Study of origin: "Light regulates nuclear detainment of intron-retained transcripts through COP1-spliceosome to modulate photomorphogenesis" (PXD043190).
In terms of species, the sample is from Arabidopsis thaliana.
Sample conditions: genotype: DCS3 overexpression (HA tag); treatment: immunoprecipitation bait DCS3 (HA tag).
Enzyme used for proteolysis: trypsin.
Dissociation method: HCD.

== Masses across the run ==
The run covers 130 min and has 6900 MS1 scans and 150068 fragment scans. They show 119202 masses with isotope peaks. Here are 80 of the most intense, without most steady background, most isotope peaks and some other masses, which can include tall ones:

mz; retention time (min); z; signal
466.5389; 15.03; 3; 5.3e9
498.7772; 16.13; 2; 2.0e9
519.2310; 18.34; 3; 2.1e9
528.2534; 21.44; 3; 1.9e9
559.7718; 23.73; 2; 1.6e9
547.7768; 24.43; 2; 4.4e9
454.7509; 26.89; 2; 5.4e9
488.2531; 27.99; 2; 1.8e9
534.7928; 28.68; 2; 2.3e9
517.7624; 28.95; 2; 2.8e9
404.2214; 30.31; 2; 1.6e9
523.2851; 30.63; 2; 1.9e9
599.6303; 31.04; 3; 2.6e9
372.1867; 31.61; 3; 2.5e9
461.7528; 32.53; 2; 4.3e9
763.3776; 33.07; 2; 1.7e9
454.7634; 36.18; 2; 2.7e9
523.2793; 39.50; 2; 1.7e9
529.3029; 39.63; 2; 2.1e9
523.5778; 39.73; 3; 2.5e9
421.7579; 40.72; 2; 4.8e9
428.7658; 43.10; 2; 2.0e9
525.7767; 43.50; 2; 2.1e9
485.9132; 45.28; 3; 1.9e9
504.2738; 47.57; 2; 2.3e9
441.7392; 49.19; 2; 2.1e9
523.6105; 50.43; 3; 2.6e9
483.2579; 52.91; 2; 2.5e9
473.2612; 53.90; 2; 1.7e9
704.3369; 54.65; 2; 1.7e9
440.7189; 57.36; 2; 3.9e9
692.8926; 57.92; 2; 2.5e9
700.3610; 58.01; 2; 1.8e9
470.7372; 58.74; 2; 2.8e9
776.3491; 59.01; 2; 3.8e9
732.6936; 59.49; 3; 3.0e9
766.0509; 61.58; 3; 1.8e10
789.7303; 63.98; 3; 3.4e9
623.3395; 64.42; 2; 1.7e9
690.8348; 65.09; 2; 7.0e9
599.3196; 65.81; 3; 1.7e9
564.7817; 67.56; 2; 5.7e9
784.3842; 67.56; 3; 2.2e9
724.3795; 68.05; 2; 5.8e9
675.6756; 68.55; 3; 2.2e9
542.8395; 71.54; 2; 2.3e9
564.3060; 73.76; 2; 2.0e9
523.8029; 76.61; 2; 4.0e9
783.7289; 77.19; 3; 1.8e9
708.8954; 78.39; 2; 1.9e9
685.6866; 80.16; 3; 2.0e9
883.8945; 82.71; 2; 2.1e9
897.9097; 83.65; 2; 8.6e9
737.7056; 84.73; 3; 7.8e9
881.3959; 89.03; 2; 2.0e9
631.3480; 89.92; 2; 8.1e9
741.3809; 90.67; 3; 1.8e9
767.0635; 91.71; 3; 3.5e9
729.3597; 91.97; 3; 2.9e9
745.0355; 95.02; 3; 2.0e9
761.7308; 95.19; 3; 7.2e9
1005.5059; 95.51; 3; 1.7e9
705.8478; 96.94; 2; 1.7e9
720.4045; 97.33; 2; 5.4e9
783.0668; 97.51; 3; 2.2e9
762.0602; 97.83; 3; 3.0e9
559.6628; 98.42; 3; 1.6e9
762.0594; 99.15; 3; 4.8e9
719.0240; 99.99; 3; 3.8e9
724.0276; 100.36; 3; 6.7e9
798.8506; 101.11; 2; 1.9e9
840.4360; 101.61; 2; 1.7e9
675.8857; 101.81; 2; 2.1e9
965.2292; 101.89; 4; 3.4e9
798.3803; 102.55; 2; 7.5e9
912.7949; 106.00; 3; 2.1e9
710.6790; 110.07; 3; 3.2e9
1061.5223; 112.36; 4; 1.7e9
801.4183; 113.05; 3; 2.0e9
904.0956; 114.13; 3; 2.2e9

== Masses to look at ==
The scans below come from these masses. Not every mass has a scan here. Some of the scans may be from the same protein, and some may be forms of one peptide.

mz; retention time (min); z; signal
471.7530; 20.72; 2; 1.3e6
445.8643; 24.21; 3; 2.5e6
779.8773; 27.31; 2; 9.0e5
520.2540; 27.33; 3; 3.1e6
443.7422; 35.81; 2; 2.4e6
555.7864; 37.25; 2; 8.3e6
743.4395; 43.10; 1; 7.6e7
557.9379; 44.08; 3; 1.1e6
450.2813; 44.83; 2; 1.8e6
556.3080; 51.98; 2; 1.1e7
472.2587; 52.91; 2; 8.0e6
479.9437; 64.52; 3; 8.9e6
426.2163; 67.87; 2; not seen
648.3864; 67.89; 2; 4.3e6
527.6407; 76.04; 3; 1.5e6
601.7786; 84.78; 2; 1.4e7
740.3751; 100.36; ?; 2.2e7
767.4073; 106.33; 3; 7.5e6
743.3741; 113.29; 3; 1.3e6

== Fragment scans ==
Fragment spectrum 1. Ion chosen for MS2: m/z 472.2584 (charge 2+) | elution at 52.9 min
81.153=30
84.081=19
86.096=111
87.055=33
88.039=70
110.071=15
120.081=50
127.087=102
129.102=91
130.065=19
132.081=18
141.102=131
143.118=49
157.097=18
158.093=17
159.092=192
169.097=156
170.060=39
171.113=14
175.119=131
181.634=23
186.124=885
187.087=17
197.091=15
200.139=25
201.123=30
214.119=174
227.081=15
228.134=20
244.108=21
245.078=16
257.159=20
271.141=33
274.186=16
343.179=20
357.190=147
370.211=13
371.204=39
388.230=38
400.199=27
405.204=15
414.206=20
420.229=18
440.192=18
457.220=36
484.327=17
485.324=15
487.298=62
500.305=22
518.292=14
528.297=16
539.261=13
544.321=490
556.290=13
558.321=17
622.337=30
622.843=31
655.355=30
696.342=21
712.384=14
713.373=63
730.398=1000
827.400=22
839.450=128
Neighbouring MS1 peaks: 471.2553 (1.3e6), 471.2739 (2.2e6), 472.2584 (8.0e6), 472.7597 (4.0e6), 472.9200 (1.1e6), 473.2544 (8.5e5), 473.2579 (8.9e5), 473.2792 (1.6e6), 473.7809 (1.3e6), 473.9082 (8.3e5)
Peaks accounted for:
175.119: y(1)
274.186: y(2)
388.230: y(3)
487.298: y(4)
544.321: y(5)
730.398: y(6)
214.119: b(2)
400.199: b(3)
457.220: b(4)
556.290: b(5)
158.093: y(1)-NH3
257.159: y(2)-NH3
371.204: y(3)-NH3
713.373: y(6)-NH3
357.190: y(6)-NH3++
197.091: b(2)-NH3
440.192: b(4)-NH3
539.261: b(5)-NH3
87.055: a(1)
186.124: a(2)
528.297: a(5)
129.102: int GV-CO
157.097: int GV
244.108: int WG
271.141: int GVN
343.179: int VWG
370.211: int GVNV
159.092: imm(W)
Proposed sequence: NVWGVNVR [near certain]
Protein: Rhamnogalacturonase A/B/Epimerase-like pectate lyase domain-containing protein (AN1_LOCUS19115, A0A654FS51)

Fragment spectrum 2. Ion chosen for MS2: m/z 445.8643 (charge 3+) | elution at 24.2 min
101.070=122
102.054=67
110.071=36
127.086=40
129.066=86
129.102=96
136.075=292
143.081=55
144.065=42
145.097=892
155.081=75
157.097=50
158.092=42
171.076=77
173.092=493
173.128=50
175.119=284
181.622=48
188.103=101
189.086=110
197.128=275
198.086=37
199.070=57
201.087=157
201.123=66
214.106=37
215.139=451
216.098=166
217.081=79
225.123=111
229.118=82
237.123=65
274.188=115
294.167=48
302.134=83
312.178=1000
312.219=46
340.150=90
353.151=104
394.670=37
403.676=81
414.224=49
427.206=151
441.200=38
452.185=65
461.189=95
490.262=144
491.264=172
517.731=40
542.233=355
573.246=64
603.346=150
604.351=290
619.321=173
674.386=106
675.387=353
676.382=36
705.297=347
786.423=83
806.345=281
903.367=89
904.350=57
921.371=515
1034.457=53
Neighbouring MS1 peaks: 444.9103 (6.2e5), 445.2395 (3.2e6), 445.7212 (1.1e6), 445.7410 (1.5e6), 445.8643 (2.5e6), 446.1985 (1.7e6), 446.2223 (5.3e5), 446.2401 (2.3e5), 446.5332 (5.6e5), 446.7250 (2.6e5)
Peaks accounted for:
175.119: y(1)
312.178: y(2)
427.206: y(3)
214.106: y(3)++
542.233: y(4)
705.297: y(5)
353.151: y(5)++
806.345: y(6)
403.676: y(6)++
921.371: y(7)
461.189: y(7)++
1034.457: y(8)
517.731: y(8)++
173.092: b(2)
302.134: b(3)
158.092: y(1)-NH3
294.167: y(2)-H2O
394.670: y(6)-H2O++
903.367: y(7)-H2O
904.350: y(7)-NH3
452.185: y(7)-H2O++
573.246: y(9)-H2O++
155.081: b(2)-H2O
145.097: a(2)
189.086: int DT-CO
199.070: int DT-H2O
201.087: int AE
201.123: int ID-CO
217.081: int DT
229.118: int ID
102.054: imm(E)
110.071: imm(H)
136.075: imm(Y)
Proposed sequence: TAEIDTYDDHR [near certain]
Protein: 3-phosphoshikimate 1-carboxyvinyltransferase, chloroplastic (At2g45300, P05466)

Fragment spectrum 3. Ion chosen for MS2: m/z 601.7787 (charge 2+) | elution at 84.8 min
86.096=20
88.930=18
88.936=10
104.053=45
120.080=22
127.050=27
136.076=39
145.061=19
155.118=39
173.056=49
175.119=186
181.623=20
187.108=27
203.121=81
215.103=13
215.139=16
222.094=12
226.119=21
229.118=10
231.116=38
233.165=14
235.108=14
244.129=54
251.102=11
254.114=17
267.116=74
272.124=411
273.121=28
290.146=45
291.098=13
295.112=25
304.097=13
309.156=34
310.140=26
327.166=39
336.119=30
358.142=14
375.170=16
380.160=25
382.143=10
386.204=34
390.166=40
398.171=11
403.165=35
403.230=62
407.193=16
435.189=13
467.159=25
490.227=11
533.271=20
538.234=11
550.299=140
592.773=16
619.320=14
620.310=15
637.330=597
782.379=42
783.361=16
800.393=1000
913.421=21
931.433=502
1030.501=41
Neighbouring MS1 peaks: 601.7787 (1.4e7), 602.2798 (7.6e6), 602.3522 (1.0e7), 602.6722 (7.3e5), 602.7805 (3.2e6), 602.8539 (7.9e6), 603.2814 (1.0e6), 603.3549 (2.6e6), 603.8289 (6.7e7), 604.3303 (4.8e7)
Peaks accounted for:
175.119: y(1)
290.146: y(2)
403.230: y(3)
550.299: y(4)
637.330: y(5)
800.393: y(6)
931.433: y(7)
1030.501: y(8)
173.056: b(2)
272.124: b(3)
403.165: b(4)
913.421: b(8)
273.121: y(2)-NH3
386.204: y(3)-NH3
533.271: y(4)-NH3
619.320: y(5)-H2O
620.310: y(5)-NH3
782.379: y(6)-H2O
783.361: y(6)-NH3
254.114: b(3)-H2O
145.061: a(2)
244.129: a(3)
375.170: a(4)
592.773: parent-H2O++
187.108: int DV-CO
203.121: int VM-CO
215.103: int DV
229.118: int LD
231.116: int VM
235.108: int SF
251.102: int YS
267.116: int MY-CO
295.112: int MY
380.160: int YSF-H2O
382.143: int MYS
398.171: int YSF
86.096: imm(L/I)
104.053: imm(M)
120.080: imm(F)
136.076: imm(Y)
Proposed sequence: GDVMYSFLDR [near certain]
Protein: Large ribosomal subunit protein uL5c (RPL5, O04603)

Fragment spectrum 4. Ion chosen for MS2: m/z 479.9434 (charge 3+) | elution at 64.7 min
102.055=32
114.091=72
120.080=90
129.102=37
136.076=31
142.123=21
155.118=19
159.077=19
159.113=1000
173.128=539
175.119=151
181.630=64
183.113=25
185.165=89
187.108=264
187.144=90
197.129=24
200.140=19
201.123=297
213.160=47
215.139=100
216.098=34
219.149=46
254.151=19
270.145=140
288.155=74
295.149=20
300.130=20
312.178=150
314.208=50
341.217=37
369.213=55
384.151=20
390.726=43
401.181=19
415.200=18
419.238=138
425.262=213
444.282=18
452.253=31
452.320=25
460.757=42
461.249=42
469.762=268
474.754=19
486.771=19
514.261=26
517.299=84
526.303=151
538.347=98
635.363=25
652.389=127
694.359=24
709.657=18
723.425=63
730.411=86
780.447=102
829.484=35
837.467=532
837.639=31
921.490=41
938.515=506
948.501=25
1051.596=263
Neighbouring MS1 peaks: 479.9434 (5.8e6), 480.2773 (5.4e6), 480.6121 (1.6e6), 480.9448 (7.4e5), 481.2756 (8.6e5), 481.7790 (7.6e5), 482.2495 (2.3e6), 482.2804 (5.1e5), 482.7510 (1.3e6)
Peaks accounted for: none
Proposed sequence: not identified

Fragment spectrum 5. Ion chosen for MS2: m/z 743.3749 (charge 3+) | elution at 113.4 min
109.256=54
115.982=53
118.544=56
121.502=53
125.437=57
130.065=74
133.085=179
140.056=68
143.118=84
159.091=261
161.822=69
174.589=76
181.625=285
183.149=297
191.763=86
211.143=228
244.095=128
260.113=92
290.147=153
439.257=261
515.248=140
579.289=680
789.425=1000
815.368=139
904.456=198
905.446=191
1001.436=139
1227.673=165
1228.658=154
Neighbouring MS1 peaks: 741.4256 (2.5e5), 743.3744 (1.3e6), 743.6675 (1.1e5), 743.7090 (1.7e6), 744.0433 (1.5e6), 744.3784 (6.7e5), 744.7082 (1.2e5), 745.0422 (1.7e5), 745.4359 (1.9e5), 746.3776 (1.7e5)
Peaks accounted for:
579.289: y(5)
290.147: y(5)++
789.425: y(7)
904.456: y(8)
1227.673: y(11)
515.248: b(5)
815.368: b(7)
1001.436: b(8)
143.118: a(2)
183.149: int PL-CO
211.143: int PL
244.095: int QD
439.257: int PLID
159.091: imm(W)
Proposed sequence: AVQDTWNWPLIDPLPSYGR [very likely]
Protein: Rhamnogalacturonase A/B/Epimerase-like pectate lyase domain-containing protein (AN1_LOCUS19115, A0A654FS51)

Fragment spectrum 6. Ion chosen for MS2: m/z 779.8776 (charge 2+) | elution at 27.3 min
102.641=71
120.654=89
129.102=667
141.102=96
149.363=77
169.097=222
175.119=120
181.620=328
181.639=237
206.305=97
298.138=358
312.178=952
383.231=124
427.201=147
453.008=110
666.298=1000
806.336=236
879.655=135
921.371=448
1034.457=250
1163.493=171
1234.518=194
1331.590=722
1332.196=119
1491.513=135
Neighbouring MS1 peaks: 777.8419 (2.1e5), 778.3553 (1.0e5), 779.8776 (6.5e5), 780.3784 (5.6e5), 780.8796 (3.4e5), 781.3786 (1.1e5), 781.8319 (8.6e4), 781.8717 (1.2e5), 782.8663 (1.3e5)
Peaks accounted for:
175.119: y(1)
312.178: y(2)
427.201: y(3)
806.336: y(6)
921.371: y(7)
1034.457: y(8)
1163.493: y(9)
1234.518: y(10)
1331.590: y(11)
666.298: y(11)++
141.102: int PA-CO
169.097: int PA
298.138: int PAE
Proposed sequence: VKPAEIDTYDDHR [near certain]
Protein: a variant or close relative of 3-phosphoshikimate 1-carboxyvinyltransferase, chloroplastic (At2g45300, P05466)

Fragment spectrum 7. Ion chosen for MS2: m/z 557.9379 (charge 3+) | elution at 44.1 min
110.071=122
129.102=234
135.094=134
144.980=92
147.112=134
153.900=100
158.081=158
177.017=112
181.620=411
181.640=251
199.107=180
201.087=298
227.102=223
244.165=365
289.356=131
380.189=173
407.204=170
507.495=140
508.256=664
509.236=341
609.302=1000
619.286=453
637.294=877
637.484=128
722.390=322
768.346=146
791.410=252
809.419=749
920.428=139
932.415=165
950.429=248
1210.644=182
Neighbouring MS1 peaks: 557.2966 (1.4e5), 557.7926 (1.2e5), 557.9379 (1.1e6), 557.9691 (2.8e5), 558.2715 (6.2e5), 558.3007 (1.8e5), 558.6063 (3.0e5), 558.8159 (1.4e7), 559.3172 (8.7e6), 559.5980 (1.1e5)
Peaks accounted for:
407.204: y(3)
508.256: y(4)
609.302: y(5)
722.390: y(6)
809.419: y(7)
380.189: b(3)
509.236: b(4)
637.294: b(5)
950.429: b(8)
791.410: y(7)-H2O
619.286: b(5)-H2O
932.415: b(8)-H2O
199.107: int PE-CO
227.102: int PE
110.071: imm(H)
Proposed sequence: EIHEQPESLTTTMR [near certain]
Protein: Glutamine--fructose-6-phosphate aminotransferase [isomerizing] 1 (GFAT1, Q9LIP9)

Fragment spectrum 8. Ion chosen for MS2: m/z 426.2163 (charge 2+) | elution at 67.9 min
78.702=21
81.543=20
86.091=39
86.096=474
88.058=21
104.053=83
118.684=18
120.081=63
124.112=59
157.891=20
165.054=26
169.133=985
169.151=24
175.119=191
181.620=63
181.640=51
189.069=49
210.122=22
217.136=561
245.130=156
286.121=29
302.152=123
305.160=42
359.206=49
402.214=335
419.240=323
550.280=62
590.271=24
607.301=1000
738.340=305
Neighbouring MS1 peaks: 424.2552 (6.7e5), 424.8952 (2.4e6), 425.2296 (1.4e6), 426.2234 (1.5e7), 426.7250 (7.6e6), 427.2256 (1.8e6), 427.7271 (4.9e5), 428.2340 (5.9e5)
Peaks accounted for:
175.119: y(1)
419.240: y(3)
550.280: y(4)
607.301: y(5)
738.340: y(6)
245.130: b(2)
302.152: b(3)
305.160: y(2)-NH3
402.214: y(3)-NH3
590.271: y(5)-NH3
217.136: a(2)
189.069: int MG
286.121: int GMP
86.096: imm(L/I)
104.053: imm(M)
120.081: imm(F)
Proposed sequence: LMGMPFR [near certain]
Protein: Large ribosomal subunit protein uL5c (RPL5, O04603)

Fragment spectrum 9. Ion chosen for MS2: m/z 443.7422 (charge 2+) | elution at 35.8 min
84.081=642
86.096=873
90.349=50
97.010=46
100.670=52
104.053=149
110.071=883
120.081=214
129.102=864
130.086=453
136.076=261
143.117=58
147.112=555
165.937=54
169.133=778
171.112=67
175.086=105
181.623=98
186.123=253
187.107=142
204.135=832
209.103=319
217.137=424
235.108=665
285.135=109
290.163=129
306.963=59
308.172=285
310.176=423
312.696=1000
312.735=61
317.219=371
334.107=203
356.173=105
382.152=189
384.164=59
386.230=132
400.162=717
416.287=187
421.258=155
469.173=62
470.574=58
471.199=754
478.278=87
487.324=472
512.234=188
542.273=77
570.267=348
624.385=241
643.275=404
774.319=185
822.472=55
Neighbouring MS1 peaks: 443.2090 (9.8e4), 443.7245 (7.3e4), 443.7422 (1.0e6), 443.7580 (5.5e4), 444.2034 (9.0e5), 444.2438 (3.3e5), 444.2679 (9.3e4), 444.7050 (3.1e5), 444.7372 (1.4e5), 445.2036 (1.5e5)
Peaks accounted for:
147.112: y(1)
204.135: y(2)
317.219: y(3)
416.287: y(4)
487.324: y(5)
624.385: y(6)
312.696: y(6)++
386.230: y(7)++
400.162: b(3)
471.199: b(4)
570.267: b(5)
129.102: y(1)-H2O
130.086: y(1)-NH3
186.123: y(2)-H2O
187.107: y(2)-NH3
382.152: b(3)-H2O
235.108: a(2)
542.273: a(5)
143.117: int AV-CO
171.112: int AV
209.103: int HA
285.135: int FH
308.172: int HAV
356.173: int FHA
421.258: int HAVI
84.081: imm(K-NH3)
86.096: imm(L/I)
110.071: imm(H)
120.081: imm(F)
Proposed sequence: DFHAVIGK [near certain]
Protein: Tryptophan synthase beta chain 1, chloroplastic (TSB1, P14671) (or a close relative)

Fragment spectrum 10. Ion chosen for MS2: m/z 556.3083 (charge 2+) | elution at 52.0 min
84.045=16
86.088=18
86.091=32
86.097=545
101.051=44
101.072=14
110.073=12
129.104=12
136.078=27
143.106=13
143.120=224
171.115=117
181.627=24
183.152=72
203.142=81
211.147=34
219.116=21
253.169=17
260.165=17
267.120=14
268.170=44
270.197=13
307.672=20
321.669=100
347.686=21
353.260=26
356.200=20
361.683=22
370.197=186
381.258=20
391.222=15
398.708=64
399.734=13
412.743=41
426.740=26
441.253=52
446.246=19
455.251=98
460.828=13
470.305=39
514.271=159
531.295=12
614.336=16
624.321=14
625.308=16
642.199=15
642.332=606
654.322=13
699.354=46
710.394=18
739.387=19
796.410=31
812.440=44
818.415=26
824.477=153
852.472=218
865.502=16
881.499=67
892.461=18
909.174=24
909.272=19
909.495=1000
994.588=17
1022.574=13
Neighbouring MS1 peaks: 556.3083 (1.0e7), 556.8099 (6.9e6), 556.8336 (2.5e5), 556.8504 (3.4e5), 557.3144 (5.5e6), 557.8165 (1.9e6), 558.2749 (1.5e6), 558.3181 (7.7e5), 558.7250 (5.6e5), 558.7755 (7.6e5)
Peaks accounted for:
203.142: y(2)
260.165: y(3)
470.305: y(5)
270.197: b(2)
514.271: b(4)
642.332: b(5)
321.669: b(5)++
739.387: b(6)
370.197: b(6)++
852.472: b(7)
426.740: b(7)++
909.495: b(8)
455.251: b(8)++
1022.574: b(9)
253.169: b(2)-NH3
624.321: b(5)-H2O
625.308: b(5)-NH3
361.683: b(6)-NH3++
892.461: b(8)-NH3
446.246: b(8)-H2O++
614.336: a(5)
824.477: a(7)
881.499: a(8)
994.588: a(9)
143.120: int LG-CO
171.115: int LG
183.152: int PL-CO
211.147: int PL
268.170: int PLG
381.258: int PLGI
84.045: imm(E-H2O)
86.097: imm(L/I)
101.072: imm(Q)
Proposed sequence: IREDQPLGIA [near certain]
Protein: Large ribosomal subunit protein uL5c (RPL5, O04603)

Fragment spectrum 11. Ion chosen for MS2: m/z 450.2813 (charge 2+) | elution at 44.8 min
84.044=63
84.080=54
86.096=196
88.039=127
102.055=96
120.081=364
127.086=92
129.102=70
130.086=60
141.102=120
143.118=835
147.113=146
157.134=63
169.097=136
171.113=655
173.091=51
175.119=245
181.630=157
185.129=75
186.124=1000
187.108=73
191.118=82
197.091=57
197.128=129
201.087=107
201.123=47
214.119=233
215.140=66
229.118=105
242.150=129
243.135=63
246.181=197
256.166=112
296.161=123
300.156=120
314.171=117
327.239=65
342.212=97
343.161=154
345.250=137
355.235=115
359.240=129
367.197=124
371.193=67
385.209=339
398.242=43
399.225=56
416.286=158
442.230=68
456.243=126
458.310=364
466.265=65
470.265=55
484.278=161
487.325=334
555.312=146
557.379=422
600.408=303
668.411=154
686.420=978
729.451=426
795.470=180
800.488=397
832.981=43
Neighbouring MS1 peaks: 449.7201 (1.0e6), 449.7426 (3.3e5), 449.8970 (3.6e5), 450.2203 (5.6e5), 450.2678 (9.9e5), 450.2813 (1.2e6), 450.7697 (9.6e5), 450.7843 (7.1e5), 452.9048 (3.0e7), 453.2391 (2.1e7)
Peaks accounted for:
147.113: y(1)
246.181: y(2)
345.250: y(3)
416.286: y(4)
487.325: y(5)
600.408: y(6)
729.451: y(7)
800.488: y(8)
171.113: b(2)
300.156: b(3)
484.278: b(5)
555.312: b(6)
129.102: y(1)-H2O
130.086: y(1)-NH3
327.239: y(3)-H2O
466.265: b(5)-H2O
143.118: a(2)
242.150: int AAV
256.166: int IAA
296.161: int AEI-H2O
314.171: int AEI
355.235: int IAAV
385.209: int AEIA
84.044: imm(E-H2O)
84.080: imm(K-NH3)
86.096: imm(L/I)
102.055: imm(E)
Proposed sequence: VAEIAAVVK [near certain]
Protein: Phospholipase-like protein (PEARLI 4) family protein (At4g38550, A0A1P8B5D8)

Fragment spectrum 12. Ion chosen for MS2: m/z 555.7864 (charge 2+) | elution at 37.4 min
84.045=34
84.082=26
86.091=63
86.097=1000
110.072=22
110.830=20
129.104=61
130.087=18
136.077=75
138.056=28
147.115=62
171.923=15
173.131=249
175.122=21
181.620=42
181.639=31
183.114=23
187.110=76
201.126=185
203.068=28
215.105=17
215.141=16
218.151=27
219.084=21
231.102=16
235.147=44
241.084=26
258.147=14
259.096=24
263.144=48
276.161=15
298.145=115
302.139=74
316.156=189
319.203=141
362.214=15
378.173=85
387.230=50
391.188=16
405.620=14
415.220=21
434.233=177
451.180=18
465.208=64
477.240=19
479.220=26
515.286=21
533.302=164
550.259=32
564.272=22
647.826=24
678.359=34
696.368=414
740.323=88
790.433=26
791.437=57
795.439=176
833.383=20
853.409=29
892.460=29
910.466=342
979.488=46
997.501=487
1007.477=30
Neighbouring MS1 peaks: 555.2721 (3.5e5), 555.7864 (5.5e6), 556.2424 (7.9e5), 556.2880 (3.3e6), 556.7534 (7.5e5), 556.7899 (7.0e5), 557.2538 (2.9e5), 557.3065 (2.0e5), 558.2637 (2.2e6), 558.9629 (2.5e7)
Peaks accounted for:
147.115: y(1)
218.151: y(2)
319.203: y(3)
434.233: y(4)
533.302: y(5)
696.368: y(6)
795.439: y(7)
910.466: y(8)
997.501: y(9)
201.126: b(2)
316.156: b(3)
129.104: y(1)-H2O
130.087: y(1)-NH3
515.286: y(5)-H2O
258.147: y(5)-H2O++
678.359: y(6)-H2O
892.460: y(8)-H2O
979.488: y(9)-H2O
183.114: b(2)-H2O
298.145: b(3)-H2O
173.131: a(2)
187.110: int DV-CO
203.068: int SD
215.105: int DV
235.147: int VY-CO
263.144: int VY
302.139: int SDV
362.214: int VYV
378.173: int DVY
465.208: int SDVY
477.240: int DVYV
479.220: int YVDT
84.082: imm(K-NH3)
86.097: imm(L/I)
136.077: imm(Y)
Proposed sequence: ISDVYVDTAK [near certain]
Protein: Rhamnogalacturonase A/B/Epimerase-like pectate lyase domain-containing protein (AN1_LOCUS19115, A0A654FS51)

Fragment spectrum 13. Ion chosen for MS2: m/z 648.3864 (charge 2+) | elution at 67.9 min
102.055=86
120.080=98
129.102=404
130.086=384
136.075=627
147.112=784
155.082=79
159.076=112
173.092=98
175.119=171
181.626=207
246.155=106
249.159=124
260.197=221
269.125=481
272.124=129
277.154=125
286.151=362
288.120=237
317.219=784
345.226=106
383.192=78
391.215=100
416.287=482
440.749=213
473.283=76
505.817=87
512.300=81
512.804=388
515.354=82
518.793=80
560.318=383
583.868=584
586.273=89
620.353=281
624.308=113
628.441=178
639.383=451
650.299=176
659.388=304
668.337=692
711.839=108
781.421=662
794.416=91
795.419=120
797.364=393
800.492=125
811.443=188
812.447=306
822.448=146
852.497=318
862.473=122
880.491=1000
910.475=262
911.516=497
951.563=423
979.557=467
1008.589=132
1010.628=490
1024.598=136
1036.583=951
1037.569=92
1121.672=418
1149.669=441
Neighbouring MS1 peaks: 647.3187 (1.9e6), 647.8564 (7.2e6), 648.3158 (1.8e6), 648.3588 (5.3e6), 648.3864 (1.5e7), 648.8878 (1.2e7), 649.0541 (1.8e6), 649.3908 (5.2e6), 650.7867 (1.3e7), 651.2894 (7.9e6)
Peaks accounted for:
147.112: y(1)
260.197: y(2)
317.219: y(3)
416.287: y(4)
515.354: y(5)
628.441: y(6)
800.492: y(8)
1010.628: y(10)
505.817: y(10)++
583.868: y(11)++
286.151: b(2)
668.337: b(6)
781.421: b(7)
391.215: b(7)++
880.491: b(8)
440.749: b(8)++
979.557: b(9)
1036.583: b(10)
518.793: b(10)++
1149.669: b(11)
129.102: y(1)-H2O
130.086: y(1)-NH3
269.125: b(2)-NH3
862.473: b(8)-H2O
102.055: a(1)
852.497: a(8)
951.563: a(9)
1008.589: a(10)
1121.672: a(11)
639.383: parent-H2O++
383.192: int PIGD
Proposed sequence: ERPIGDLVVGLK [near certain]
Protein: 3-phosphoshikimate 1-carboxyvinyltransferase, chloroplastic (At2g45300, P05466)

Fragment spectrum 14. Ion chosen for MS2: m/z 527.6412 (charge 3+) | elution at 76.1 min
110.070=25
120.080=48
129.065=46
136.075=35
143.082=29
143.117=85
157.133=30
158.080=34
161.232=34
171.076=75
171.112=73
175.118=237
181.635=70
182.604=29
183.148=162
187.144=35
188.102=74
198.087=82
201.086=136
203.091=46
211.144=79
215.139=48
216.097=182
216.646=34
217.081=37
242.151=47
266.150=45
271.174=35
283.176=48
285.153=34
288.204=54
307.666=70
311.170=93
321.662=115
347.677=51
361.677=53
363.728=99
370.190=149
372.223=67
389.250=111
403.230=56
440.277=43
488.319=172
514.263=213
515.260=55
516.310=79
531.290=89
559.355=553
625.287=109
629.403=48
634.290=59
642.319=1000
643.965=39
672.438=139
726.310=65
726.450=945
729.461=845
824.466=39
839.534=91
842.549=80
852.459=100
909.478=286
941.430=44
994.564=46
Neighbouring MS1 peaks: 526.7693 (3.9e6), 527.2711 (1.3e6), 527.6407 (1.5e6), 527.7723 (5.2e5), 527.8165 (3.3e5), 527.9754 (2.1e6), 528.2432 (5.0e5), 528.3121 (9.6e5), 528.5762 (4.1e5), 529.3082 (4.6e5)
Relative to scan 10, the neutral mass is about 469.30 Da heavier. Recurring here: that scan's b(4), b(5), b(5)++, b(6)++, b(7) and b(8). Shifted by that mass: that scan's y(2) to 672.438 (y(6) here), y(3) to 729.461 (y(7) here).
Peaks accounted for:
175.118: y(1)
288.204: y(2)
389.250: y(3)
488.319: y(4)
559.355: y(5)
672.438: y(6)
729.461: y(7)
842.549: y(8)
514.263: b(4)
642.319: b(5)
321.662: b(5)++
370.190: b(6)++
852.459: b(7)
909.478: b(8)
271.174: y(2)-NH3
372.223: y(3)-NH3
625.287: b(5)-NH3
361.677: b(6)-NH3++
824.466: a(7)
143.117: int LG-CO
171.112: int LG
183.148: int PL-CO
187.144: int TL-CO
211.144: int PL
215.139: int TL
242.151: int GIA
Proposed sequence: IREDQPLGIAVTLR [near certain]
Protein: Large ribosomal subunit protein uL5c (RPL5, O04603)

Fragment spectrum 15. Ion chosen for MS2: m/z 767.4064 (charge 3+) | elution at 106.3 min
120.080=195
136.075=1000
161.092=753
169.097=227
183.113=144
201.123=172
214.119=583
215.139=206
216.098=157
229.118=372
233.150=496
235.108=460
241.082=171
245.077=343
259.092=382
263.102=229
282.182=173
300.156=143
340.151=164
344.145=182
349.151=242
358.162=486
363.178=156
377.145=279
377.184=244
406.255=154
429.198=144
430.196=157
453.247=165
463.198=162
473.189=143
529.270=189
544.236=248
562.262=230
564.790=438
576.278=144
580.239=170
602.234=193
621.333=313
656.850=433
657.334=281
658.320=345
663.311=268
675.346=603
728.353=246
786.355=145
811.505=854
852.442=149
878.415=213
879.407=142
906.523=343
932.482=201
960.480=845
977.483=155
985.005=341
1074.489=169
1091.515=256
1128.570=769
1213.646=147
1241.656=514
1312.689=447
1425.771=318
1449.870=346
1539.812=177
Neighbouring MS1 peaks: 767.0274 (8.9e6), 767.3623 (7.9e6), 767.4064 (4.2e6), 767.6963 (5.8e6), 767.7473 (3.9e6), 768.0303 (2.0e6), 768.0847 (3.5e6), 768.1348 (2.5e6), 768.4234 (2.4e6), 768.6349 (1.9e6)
Peaks accounted for: none
Proposed sequence: unknown

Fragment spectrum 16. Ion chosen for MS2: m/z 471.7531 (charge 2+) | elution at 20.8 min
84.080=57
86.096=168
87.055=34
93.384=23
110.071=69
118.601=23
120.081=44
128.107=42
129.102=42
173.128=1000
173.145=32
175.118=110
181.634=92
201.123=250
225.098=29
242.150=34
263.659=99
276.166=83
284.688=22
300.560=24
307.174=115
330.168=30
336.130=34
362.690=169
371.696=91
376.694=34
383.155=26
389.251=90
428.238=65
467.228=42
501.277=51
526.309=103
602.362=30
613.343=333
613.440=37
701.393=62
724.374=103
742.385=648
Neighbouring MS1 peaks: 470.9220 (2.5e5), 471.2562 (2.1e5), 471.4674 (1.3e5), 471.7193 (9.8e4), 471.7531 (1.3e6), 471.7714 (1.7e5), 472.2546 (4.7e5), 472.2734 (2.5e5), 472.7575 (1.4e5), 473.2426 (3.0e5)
Peaks accounted for:
175.118: y(1)
276.166: y(2)
389.251: y(3)
526.309: y(4)
263.659: y(4)++
613.343: y(5)
307.174: y(5)++
742.385: y(6)
371.696: y(6)++
428.238: y(7)++
201.123: b(2)
330.168: b(3)
724.374: y(6)-H2O
362.690: y(6)-H2O++
173.128: a(2)
225.098: int SH
467.228: int IESH
86.096: imm(L/I)
110.071: imm(H)
Proposed sequence: SIESHLTR [near certain]
Protein: Chromatin modification-related protein EAF1 A (EAF1A, F4J7T3) (or a close relative)

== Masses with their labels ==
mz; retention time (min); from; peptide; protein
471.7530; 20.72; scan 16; SIESHLTR; EAF1A (or a close relative)
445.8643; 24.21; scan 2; TAEIDTYDDHR; At2g45300
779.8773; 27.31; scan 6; VKPAEIDTYDDHR; a variant or close relative of At2g45300
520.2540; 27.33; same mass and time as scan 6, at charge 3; VKPAEIDTYDDHR; a variant or close relative of At2g45300
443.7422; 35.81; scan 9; DFHAVIGK; TSB1 (or a close relative)
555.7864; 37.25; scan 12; ISDVYVDTAK; Rhamnogalacturonase A/B/Epimerase-like pectate lyase domain-containing protein (A0A654FS51)
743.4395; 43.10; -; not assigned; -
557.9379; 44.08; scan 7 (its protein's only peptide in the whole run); EIHEQPESLTTTMR; GFAT1 (rests on one peptide)
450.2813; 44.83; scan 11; VAEIAAVVK; Phospholipase-like protein (PEARLI 4) family protein (A0A1P8B5D8)
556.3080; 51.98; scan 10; IREDQPLGIA; RPL5
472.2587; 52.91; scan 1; NVWGVNVR; Rhamnogalacturonase A/B/Epimerase-like pectate lyase domain-containing protein (A0A654FS51)
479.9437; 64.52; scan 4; not assigned; -
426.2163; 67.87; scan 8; LMGMPFR; RPL5
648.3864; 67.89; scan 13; ERPIGDLVVGLK; At2g45300
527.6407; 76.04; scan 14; IREDQPLGIAVTLR; RPL5
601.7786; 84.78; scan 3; GDVMYSFLDR; RPL5
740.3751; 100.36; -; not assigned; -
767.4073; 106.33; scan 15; not assigned; -
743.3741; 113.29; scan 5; AVQDTWNWPLIDPLPSYGR; Rhamnogalacturonase A/B/Epimerase-like pectate lyase domain-containing protein (A0A654FS51)

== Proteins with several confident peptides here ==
- Scans 1, 5 and 12: 3 peptides of Rhamnogalacturonase A/B/Epimerase-like pectate lyase domain-containing protein (AN1_LOCUS19115, A0A654FS51). These scans cover residues 108-126, 330-339 and 371-378 of its 444 residues.
- Scans 2, 6 and 13: 3 peptides of 3-phosphoshikimate 1-carboxyvinyltransferase, chloroplastic (At2g45300, P05466) or of its close relatives.
- Scans 3, 8, 10 and 14: 4 peptides of Large ribosomal subunit protein uL5c (RPL5, O04603). These scans cover residues 134-157 and 227-233 of its 262 residues.